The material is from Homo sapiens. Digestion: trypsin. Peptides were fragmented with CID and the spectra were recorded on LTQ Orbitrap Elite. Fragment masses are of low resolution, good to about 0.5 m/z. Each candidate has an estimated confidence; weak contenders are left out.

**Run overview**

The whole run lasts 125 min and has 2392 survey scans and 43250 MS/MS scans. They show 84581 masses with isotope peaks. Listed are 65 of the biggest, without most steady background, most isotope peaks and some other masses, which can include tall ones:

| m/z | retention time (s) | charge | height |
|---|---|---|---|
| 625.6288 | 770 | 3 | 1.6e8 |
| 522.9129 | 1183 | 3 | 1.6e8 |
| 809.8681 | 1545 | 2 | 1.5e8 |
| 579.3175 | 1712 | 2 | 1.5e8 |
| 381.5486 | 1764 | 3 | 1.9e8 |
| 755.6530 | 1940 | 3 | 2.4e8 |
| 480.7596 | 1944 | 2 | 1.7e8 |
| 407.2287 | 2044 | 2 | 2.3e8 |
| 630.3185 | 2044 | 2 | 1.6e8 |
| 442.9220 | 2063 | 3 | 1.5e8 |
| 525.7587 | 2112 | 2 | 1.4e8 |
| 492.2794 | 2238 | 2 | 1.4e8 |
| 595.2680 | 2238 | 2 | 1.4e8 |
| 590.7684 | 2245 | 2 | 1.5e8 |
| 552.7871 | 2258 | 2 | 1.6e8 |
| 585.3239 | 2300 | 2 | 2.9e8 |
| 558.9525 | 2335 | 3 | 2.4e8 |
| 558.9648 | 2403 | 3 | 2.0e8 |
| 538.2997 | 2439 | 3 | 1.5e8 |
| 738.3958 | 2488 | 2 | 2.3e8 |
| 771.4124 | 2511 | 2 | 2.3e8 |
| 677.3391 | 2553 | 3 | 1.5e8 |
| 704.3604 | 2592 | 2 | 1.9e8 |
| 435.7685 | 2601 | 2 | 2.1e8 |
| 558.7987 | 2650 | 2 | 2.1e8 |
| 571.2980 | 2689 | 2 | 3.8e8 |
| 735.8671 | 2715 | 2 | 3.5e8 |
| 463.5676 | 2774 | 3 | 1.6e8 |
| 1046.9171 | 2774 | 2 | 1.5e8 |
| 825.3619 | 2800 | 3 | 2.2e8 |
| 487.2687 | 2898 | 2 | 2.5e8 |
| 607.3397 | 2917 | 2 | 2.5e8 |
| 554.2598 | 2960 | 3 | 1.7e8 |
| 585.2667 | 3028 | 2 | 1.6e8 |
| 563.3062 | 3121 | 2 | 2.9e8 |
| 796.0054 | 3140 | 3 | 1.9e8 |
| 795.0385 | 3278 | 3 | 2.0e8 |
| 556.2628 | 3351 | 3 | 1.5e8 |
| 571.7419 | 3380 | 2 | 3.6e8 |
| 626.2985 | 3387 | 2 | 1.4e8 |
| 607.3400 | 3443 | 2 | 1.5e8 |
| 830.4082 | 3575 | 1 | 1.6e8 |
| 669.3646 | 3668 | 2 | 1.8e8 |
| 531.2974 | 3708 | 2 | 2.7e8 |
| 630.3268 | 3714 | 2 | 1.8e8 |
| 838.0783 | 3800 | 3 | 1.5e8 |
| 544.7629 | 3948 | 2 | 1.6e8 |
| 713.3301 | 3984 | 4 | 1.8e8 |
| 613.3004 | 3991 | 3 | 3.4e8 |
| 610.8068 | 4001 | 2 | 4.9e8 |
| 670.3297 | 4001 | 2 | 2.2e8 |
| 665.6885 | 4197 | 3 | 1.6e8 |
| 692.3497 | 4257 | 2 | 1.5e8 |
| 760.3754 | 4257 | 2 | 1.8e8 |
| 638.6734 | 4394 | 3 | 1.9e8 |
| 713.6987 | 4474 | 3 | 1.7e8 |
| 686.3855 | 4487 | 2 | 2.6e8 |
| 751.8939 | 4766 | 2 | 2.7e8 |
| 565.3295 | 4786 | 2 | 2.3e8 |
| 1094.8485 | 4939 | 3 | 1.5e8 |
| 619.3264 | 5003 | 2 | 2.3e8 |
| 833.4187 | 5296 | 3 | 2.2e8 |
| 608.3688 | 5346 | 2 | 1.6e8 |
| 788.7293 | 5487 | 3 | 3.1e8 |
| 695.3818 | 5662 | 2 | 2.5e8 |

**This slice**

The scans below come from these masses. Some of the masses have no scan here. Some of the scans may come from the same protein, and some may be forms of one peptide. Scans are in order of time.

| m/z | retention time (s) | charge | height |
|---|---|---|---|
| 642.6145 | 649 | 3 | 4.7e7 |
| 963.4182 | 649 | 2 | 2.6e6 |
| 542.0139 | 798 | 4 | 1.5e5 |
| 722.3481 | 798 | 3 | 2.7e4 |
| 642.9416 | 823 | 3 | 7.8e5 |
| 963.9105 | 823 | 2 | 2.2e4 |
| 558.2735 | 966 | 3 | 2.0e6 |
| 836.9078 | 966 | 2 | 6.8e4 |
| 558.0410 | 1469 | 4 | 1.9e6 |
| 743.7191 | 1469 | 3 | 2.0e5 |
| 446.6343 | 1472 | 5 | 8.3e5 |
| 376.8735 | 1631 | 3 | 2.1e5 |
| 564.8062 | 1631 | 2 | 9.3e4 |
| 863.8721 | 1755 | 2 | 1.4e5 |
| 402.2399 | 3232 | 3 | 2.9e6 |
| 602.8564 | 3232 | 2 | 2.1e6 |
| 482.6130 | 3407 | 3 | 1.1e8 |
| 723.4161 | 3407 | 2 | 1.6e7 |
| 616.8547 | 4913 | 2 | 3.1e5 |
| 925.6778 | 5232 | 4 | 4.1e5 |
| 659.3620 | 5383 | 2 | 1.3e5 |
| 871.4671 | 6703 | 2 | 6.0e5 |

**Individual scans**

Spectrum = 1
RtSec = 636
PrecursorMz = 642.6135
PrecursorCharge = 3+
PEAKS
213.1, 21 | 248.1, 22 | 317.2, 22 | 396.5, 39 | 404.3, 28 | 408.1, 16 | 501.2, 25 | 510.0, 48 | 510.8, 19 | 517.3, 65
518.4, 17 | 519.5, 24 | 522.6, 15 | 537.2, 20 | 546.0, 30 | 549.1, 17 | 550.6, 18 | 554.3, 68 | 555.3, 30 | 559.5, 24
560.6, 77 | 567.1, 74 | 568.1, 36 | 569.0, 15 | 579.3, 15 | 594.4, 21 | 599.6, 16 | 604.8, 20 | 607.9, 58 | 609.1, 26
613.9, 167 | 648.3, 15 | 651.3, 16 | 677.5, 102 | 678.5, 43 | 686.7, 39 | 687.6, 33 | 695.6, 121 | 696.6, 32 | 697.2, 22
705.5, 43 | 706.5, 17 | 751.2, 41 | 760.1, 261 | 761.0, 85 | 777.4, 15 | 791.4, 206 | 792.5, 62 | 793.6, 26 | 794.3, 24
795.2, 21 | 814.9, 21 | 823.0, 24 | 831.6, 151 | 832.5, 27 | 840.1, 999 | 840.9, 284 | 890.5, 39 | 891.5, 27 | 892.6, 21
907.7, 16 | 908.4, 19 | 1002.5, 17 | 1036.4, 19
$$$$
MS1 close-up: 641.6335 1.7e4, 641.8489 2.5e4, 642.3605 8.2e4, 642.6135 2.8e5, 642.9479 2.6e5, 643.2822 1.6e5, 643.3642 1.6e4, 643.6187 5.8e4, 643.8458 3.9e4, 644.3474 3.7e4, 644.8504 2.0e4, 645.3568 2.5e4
ID: SC(cam)C(cam)EEQNKVNC(cam)LQTR [99%]
Explained peaks:
248.1  b2
404.3  y3
517.3  y4
518.4  y4 13C
567.1  y9++
613.9  y14+++
677.5  y5
678.5  y5 13C
695.6  y11++
705.5  b11++
760.1  y12++
791.4  y6
792.5  y6 13C
840.1  y13++
890.5  y7
891.5  y7 13C

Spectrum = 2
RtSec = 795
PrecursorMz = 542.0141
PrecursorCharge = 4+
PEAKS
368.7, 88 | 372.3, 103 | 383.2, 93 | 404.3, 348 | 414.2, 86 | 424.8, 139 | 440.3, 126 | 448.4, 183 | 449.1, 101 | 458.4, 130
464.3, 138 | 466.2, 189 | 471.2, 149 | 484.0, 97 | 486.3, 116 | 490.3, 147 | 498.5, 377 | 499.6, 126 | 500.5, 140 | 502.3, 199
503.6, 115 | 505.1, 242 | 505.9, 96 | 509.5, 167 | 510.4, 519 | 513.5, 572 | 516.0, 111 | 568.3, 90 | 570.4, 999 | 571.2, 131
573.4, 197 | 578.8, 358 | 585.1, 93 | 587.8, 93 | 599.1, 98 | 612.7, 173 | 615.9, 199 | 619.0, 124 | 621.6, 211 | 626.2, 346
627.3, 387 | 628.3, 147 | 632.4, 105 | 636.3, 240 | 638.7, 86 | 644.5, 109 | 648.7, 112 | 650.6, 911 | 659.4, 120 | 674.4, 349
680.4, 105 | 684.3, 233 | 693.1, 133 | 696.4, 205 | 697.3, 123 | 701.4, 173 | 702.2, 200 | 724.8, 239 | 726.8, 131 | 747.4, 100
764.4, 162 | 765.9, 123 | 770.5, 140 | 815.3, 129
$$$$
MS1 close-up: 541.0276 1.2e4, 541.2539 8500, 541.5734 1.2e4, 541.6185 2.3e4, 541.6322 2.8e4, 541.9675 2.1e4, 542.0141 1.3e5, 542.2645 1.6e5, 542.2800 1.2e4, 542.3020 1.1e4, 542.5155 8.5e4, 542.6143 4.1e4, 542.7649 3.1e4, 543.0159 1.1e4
ID: DTSKVMNHIC(cam)SKQDSISSK [99%]
Explained peaks:
490.3  y9++
570.4  y10++
578.8  y15+++
627.3  y11++
636.3  y6
650.6  y17+++
701.4  b12++
764.4  y7

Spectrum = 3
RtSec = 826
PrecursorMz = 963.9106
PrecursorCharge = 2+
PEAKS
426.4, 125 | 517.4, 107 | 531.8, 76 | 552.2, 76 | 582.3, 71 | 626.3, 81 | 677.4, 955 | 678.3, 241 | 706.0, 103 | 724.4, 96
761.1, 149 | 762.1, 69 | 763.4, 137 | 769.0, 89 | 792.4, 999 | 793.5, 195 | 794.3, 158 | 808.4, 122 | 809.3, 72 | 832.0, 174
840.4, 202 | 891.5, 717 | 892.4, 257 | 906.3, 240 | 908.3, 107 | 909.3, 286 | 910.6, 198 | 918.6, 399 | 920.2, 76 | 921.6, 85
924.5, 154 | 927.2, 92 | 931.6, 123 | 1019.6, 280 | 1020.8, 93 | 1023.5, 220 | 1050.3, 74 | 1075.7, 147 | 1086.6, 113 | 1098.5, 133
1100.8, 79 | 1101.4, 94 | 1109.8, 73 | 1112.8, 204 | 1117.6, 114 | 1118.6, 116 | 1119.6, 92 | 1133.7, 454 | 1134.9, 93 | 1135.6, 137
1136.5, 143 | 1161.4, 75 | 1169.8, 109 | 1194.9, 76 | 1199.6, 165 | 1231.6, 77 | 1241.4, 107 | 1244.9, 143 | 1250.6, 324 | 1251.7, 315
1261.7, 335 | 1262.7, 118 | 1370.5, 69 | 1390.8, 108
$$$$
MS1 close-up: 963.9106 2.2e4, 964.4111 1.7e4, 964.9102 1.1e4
Compared with scan 1, this peptide measures about 0.99 Da heavier. The peaks in common include that scan's b11++, y4, y5 and y13++.
ID: SC(cam)C(cam)EEQNKVN(deam)C(cam)LQTR [98%]
Explained peaks:
517.4  y4
677.4  y5
678.3  y5 13C
706.0  b11++
792.4  y6
793.5  y6 13C
794.3  b6
840.4  y13++
891.5  y7
892.4  y7 13C
908.3  b7
1019.6  y8
1020.8  y8 13C
1118.6  b9-NH3
1119.6  b9-NH3 13C
1133.7  y9
1135.6  b9
1250.6  b10
1251.7  b10 13C
1261.7  y10
1262.7  y10 13C
1390.8  y11

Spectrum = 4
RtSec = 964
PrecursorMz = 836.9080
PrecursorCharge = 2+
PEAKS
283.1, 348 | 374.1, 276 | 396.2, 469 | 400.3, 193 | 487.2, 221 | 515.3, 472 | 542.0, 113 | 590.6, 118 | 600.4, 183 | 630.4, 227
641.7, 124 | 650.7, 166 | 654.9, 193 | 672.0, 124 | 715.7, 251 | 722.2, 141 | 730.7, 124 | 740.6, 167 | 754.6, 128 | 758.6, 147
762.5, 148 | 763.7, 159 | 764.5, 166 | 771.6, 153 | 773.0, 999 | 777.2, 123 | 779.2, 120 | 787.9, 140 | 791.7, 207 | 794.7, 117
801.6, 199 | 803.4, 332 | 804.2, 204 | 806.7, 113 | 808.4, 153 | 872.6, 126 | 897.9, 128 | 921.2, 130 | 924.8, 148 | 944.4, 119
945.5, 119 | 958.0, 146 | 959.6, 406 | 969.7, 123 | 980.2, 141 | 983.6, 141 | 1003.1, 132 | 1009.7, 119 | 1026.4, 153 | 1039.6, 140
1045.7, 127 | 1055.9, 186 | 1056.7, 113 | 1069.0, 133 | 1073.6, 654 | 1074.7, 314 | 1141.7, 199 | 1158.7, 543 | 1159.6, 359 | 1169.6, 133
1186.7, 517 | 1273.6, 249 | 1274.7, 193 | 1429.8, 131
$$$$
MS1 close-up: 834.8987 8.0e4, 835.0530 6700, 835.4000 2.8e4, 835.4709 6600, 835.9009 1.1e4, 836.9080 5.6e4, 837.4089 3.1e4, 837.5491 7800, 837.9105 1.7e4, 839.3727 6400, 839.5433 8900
ID: (fo)-GQC(cam)IINSNKDDRPK [90%]
Explained peaks:
374.1  b3
400.3  y3
487.2  b4
515.3  y4
600.4  b5
630.4  y5
650.7  y11++
730.7  y12++
758.6  y6
794.7  y13++
801.6  b7
872.6  y7
959.6  y8
1026.4  b9-NH3
1073.6  y9
1074.7  y9 13C
1158.7  b10
1159.6  b10 13C
1169.6  y10-NH3
1186.7  y10
1273.6  b11
1274.7  b11 13C
1429.8  b12

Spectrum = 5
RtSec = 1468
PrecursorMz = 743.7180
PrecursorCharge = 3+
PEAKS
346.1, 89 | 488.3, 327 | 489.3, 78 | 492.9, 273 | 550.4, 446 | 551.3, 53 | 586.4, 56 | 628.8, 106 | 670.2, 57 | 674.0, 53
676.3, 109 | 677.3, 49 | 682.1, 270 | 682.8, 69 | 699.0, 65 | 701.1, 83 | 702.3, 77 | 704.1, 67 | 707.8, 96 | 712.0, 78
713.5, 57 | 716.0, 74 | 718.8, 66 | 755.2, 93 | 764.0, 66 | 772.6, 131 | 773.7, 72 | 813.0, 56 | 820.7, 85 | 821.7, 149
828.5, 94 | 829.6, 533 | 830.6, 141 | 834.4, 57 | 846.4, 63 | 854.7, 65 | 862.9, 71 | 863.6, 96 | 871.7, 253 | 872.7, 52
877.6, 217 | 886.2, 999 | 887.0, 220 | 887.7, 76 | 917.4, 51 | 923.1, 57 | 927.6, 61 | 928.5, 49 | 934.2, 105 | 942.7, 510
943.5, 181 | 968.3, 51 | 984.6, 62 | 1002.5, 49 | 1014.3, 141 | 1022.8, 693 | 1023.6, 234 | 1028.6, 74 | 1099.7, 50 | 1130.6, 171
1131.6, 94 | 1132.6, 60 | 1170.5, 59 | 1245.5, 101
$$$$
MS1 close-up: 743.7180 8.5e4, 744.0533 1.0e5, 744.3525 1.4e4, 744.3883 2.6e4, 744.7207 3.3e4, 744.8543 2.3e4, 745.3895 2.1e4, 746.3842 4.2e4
ID: GQC(cam)IINSNKDDRPKDLSLR [99%]
Explained peaks:
346.1  b3
488.3  y4
489.3  y4 13C
492.9  y8++
550.4  y9++
628.8  y16+++
682.1  y17+++
701.1  b12++
713.5  y6-H2O
772.6  y13++
828.5  y7
829.6  y14++
871.7  b15++
886.2  y15++
942.7  y16++
984.6  y8
1022.8  y17++
1099.7  y9
1130.6  b10
1131.6  b10 13C
1245.5  b11

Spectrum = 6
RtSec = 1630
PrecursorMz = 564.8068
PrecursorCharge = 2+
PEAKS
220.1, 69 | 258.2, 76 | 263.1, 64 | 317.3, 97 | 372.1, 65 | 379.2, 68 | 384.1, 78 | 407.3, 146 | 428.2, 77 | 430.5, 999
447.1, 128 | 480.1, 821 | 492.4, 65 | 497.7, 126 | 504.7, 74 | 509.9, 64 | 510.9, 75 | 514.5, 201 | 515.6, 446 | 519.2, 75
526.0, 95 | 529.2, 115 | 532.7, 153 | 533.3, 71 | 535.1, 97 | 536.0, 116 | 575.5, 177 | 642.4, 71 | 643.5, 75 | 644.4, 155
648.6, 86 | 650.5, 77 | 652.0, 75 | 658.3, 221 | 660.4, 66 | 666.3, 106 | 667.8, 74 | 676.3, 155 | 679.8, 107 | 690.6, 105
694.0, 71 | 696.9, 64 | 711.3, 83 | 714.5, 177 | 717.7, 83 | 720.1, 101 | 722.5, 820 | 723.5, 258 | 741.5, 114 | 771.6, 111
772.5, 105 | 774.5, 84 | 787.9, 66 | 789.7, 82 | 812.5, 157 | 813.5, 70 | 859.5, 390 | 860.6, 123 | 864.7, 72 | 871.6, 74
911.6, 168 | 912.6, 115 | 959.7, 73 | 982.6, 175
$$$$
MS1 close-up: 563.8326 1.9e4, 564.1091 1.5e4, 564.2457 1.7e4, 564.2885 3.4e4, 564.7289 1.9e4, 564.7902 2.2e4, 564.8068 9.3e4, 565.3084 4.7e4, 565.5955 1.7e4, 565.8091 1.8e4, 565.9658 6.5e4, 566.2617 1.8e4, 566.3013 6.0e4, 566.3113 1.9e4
ID: VAVHFEEVAK [99%]
Explained peaks:
317.3  y3
379.2  a4
407.3  b4
428.2  y4-H2O
430.5  y7++
480.1  y8++
515.6  y9++
575.5  y5
722.5  y6
723.5  y6 13C
812.5  b7
813.5  b7 13C
859.5  y7
860.6  y7 13C
911.6  b8
912.6  b8 13C
982.6  b9

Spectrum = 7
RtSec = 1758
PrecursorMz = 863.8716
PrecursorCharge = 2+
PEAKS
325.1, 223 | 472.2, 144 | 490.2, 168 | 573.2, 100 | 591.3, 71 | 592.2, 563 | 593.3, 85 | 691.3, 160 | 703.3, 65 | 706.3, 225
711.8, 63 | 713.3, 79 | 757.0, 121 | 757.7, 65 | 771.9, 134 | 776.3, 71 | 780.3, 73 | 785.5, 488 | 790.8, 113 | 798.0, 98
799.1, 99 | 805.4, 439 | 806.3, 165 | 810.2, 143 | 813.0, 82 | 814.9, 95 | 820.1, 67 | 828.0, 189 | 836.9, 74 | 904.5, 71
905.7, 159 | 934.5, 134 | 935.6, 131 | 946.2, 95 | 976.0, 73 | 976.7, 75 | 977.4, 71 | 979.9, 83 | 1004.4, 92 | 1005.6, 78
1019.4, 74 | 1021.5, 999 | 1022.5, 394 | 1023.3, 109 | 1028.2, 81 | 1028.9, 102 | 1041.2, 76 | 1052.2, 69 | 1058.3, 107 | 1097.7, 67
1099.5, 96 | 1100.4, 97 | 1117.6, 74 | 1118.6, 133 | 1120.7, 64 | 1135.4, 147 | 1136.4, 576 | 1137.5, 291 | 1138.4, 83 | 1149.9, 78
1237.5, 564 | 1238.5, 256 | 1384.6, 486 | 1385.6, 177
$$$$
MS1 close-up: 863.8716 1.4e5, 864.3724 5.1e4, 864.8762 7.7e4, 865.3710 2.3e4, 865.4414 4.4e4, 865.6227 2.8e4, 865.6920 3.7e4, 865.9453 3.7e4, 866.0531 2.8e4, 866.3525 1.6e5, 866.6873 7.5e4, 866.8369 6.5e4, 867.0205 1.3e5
ID: (fo)-EGKFTDSENVC(cam)QER [85%]
Explained peaks:
325.1  b3-H2O
472.2  b4-H2O
490.2  b4
573.2  b5-H2O
591.3  b5
592.2  y4
593.3  y4 13C
691.3  y5
706.3  b6
757.0  y12++
776.3  b7-NH3
785.5  y13++
805.4  y6
806.3  y6 13C
904.5  b8-H2O
934.5  y7
1004.4  y8-NH3
1019.4  b9-NH3
1021.5  y8
1022.5  y8 13C
1117.6  b10-H2O
1135.4  b10
1136.4  y9
1137.5  y9 13C
1237.5  y10
1238.5  y10 13C
1384.6  y11
1385.6  y11 13C

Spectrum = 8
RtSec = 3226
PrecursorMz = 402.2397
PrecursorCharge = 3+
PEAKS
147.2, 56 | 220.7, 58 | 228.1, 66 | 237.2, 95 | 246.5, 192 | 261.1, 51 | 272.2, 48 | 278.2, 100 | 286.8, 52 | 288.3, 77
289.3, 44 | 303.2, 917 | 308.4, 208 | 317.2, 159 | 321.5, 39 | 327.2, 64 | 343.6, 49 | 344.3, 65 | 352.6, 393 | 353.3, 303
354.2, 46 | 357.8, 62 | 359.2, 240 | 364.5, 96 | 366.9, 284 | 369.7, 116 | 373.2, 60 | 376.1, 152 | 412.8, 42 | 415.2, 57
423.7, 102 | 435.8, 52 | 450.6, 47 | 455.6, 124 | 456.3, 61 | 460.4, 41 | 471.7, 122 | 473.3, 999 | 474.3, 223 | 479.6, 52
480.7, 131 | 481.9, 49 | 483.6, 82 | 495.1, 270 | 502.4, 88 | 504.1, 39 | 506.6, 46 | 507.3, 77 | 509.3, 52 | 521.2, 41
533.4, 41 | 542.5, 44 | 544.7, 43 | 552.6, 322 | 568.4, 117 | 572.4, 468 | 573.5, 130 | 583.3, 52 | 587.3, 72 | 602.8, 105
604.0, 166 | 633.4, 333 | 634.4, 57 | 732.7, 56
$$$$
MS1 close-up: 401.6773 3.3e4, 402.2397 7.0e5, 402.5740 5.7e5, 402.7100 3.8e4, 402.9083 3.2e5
ID: TDRFLVNLVK [99%]
Explained peaks:
147.2  y1
237.2  y4++
286.8  y5++
308.4  b5-H2O++
317.2  b5++
359.2  y3
366.9  b6++
373.2  b3
423.7  b7++
456.3  y4-NH3
473.3  y4
474.3  y4 13C
480.7  b8++
495.1  y8++
552.6  y9++
572.4  y5
573.5  y5 13C
633.4  b5
634.4  b5 13C

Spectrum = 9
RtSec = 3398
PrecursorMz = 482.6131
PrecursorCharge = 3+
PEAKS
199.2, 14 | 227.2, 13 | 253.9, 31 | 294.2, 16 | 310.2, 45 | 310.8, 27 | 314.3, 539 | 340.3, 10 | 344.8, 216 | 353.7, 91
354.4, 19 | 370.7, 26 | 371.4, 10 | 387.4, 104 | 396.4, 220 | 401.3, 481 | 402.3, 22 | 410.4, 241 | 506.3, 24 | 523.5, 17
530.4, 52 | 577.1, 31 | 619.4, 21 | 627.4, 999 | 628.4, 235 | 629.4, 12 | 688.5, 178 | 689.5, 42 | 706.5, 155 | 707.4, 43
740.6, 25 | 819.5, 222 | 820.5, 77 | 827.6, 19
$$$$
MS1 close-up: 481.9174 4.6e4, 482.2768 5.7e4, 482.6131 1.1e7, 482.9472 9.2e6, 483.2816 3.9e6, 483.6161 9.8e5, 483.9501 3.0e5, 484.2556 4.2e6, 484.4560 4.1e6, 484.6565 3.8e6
ID: RHPDLSIPELLR [99%]
Explained peaks:
253.9  b4++
310.2  b5++
314.3  y5++
344.8  b6-H2O++
353.7  b6++
370.7  y6++
401.3  y3
402.3  y3 13C
410.4  b7++
506.3  b4
530.4  y4
577.1  y10++
619.4  b5
627.4  y5
628.4  y5 13C
688.5  b6-H2O
689.5  b6-H2O 13C
706.5  b6
707.4  b6 13C
740.6  y6
819.5  b7
820.5  b7 13C
827.6  y7

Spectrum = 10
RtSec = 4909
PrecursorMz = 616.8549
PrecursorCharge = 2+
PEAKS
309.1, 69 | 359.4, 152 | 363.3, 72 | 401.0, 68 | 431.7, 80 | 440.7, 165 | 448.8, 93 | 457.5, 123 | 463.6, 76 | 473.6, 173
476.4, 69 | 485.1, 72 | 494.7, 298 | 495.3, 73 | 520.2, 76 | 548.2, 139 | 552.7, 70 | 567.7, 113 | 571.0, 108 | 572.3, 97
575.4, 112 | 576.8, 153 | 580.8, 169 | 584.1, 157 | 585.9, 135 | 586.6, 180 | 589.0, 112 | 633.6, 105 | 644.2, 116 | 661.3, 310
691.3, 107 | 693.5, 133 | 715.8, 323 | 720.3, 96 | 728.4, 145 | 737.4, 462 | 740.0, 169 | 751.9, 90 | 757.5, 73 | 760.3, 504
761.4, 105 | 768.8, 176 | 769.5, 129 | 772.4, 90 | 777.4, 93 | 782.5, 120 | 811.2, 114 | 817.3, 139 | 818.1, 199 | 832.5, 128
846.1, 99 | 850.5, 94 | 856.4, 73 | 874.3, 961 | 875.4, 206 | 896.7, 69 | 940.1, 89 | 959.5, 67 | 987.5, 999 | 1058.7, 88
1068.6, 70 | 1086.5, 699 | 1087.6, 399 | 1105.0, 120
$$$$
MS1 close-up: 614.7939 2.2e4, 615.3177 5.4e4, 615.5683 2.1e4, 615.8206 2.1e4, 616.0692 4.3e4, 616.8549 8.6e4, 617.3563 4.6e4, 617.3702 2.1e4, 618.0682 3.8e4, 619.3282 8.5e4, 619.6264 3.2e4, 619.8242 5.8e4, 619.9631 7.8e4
Compared with scan 8, the neutral mass is about 28.00 Da heavier. The peaks in common include that scan's y5. Shifted by that mass: scan 8's b3 to 401.0, b5 to 661.3.
ID: (fo)-TDRFLVNLVK [80%] / T(fo)DRFLVNLVK [5%]
Positional isomers that this scan does not fully resolve.
Explained peaks (top candidate):
401.0  b3
520.2  a4
548.2  b4
572.3  y5
644.2  b5-NH3
661.3  b5
760.3  b6
761.4  b6 13C
832.5  y7
856.4  b7-H2O
874.3  b7
875.4  b7 13C
959.5  a8
987.5  b8
1068.6  b9-H2O
1086.5  b9
1087.6  b9 13C

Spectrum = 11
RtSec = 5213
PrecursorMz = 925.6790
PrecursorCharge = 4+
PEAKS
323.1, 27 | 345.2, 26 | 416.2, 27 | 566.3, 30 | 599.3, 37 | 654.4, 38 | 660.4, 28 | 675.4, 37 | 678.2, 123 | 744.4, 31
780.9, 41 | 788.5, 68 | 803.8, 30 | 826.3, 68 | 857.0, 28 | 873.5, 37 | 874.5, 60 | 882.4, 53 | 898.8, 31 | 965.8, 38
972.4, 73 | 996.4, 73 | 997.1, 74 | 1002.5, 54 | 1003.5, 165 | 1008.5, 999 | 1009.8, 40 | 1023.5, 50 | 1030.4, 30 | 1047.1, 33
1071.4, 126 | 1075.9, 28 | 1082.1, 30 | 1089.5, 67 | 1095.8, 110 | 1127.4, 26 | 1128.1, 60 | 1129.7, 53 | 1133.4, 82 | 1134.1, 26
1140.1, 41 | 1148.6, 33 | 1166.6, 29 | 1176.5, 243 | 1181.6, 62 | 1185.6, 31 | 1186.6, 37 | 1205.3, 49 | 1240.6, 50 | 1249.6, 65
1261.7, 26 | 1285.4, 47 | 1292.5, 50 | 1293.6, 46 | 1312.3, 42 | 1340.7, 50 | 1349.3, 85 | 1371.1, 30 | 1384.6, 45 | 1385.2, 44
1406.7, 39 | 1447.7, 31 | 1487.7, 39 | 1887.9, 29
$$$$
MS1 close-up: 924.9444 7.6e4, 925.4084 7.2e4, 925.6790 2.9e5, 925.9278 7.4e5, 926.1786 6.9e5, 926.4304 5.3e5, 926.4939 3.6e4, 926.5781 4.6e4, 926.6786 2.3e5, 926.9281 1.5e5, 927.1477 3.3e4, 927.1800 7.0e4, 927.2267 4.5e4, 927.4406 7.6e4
ID: ADKTYVPPPFSQDLFTFHADMC(cam)QSQNEELQR [99%]
Explained peaks:
566.3  y9++
678.2  b6
788.5  y6
873.5  y14++
1003.5  y8
1008.5  y25+++
1071.4  y17++
1082.1  b19++
1095.8  y27+++ or b28+++
1133.4  b29+++
1186.6  b11-NH3
1205.3  b21++
1292.5  y21++
1349.3  b23++

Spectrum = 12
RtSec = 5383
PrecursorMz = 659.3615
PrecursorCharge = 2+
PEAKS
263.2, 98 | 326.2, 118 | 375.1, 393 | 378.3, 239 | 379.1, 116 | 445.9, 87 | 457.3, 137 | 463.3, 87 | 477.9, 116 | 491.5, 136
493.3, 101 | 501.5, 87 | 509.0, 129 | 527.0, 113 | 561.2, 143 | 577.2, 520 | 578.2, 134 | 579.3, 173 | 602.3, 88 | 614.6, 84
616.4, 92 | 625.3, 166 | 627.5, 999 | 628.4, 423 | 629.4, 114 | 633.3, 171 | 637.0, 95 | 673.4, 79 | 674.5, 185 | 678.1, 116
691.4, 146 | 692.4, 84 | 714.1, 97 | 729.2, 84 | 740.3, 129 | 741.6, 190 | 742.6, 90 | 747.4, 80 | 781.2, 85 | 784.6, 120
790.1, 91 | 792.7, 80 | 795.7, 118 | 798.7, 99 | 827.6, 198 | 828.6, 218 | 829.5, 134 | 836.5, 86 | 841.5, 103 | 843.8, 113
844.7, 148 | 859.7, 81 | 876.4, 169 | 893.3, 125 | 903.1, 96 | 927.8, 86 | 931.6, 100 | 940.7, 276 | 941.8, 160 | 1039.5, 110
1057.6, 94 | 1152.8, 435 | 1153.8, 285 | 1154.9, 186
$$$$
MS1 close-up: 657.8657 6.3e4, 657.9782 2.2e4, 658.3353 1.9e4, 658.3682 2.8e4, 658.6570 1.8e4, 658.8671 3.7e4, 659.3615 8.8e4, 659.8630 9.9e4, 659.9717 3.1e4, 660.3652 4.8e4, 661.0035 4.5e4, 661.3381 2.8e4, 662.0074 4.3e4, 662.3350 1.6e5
Relative to scan 9, the neutral mass is about 128.11 Da lighter. The peaks in common include scan 9's y5, y7 and y10++. Moved by the same mass: scan 9's b4 to 378.3 (b3 here), b5 to 491.5 (b4 here), b7 to 691.4 (b6 here).
ID: (fo)-HPDLSIPELLR [85%]
Explained peaks:
263.2  b2
378.3  b3
463.3  a4
491.5  b4
577.2  y10++
627.5  y5
628.4  y5 13C
673.4  b6-H2O
691.4  b6
692.4  b6 13C
827.6  y7
940.7  y8
941.8  y8 13C
1152.8  y10
1153.8  y10 13C

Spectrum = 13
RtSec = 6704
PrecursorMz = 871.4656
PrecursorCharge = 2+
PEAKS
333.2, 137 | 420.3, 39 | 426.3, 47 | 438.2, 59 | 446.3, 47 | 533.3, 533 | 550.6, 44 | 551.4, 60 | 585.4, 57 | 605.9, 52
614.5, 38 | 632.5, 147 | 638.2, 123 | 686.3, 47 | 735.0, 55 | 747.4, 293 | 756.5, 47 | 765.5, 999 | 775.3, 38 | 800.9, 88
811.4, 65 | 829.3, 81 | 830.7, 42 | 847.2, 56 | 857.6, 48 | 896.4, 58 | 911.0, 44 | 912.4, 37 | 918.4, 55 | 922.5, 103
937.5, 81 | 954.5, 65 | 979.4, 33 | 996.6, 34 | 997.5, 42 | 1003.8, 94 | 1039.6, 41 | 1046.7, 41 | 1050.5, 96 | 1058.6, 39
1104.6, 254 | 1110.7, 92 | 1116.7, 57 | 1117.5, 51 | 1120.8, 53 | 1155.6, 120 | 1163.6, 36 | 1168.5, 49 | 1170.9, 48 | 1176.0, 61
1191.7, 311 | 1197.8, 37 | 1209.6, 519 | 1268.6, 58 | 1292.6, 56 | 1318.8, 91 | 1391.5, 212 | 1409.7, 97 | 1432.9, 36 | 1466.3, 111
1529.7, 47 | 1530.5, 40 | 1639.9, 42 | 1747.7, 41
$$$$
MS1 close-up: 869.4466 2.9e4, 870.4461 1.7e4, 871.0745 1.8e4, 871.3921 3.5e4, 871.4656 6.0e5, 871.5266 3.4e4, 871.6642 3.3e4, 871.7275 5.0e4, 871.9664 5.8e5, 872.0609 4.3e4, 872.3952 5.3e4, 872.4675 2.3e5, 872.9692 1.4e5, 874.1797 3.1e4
ID: (fo)-IAPQLSTEELVSLGEK [90%]
Explained peaks:
333.2  y3
420.3  b4-H2O
438.2  b4
446.3  y4
533.3  y5
551.4  b5
614.5  y6-H2O
632.5  y6
638.2  b6
765.5  y14++
800.9  y15++
979.4  b9-H2O
997.5  b9
1003.8  y9
1104.6  y10
1110.7  b10
1191.7  y11
1209.6  b11
1268.6  a12
1409.7  b13
1432.9  y13
1529.7  y14
1530.5  y14 13C

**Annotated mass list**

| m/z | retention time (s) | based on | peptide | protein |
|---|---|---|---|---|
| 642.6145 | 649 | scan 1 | SC(cam)C(cam)EEQNKVNC(cam)LQTR | AFM |
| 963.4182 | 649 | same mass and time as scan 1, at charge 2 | SC(cam)C(cam)EEQNKVNC(cam)LQTR | AFM |
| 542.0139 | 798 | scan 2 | DTSKVMNHIC(cam)SKQDSISSK | AFM |
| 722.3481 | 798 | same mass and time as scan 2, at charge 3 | DTSKVMNHIC(cam)SKQDSISSK | AFM |
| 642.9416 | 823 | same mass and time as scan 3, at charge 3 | SC(cam)C(cam)EEQNKVN(deam)C(cam)LQTR | AFM |
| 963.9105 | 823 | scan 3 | SC(cam)C(cam)EEQNKVN(deam)C(cam)LQTR | AFM |
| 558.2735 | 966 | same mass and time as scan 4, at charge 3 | (fo)-GQC(cam)IINSNKDDRPK | AFM |
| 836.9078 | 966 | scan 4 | (fo)-GQC(cam)IINSNKDDRPK | AFM |
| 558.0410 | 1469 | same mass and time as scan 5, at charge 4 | GQC(cam)IINSNKDDRPKDLSLR | AFM |
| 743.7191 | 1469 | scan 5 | GQC(cam)IINSNKDDRPKDLSLR | AFM |
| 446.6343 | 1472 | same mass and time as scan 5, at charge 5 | GQC(cam)IINSNKDDRPKDLSLR | AFM |
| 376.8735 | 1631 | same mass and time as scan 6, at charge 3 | VAVHFEEVAK | AFM |
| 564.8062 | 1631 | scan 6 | VAVHFEEVAK | AFM |
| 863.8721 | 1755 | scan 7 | (fo)-EGKFTDSENVC(cam)QER | AFM |
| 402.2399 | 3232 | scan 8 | TDRFLVNLVK | AFM |
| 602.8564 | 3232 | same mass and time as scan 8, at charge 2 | TDRFLVNLVK | AFM |
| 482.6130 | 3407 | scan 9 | RHPDLSIPELLR | AFM |
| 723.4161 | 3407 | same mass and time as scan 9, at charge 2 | RHPDLSIPELLR | AFM |
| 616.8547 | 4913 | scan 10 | (fo)-TDRFLVNLVK (site uncertain) | AFM |
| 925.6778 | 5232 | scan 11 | ADKTYVPPPFSQDLFTFHADMC(cam)QSQNEELQR | AFM |
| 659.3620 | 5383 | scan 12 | (fo)-HPDLSIPELLR | AFM |
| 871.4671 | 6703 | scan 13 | (fo)-IAPQLSTEELVSLGEK | AFM |

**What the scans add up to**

- Scans 1, 2, 3, 4, 5, 6, 7, 8, 9, 10, 11, 12 and 13: 11 peptides of Afamin (AFM, P43652). These scans cover residues 181-205, 280-298, 311-343, 361-372, 438-453, 515-545 and 547-556 of its 599 residues.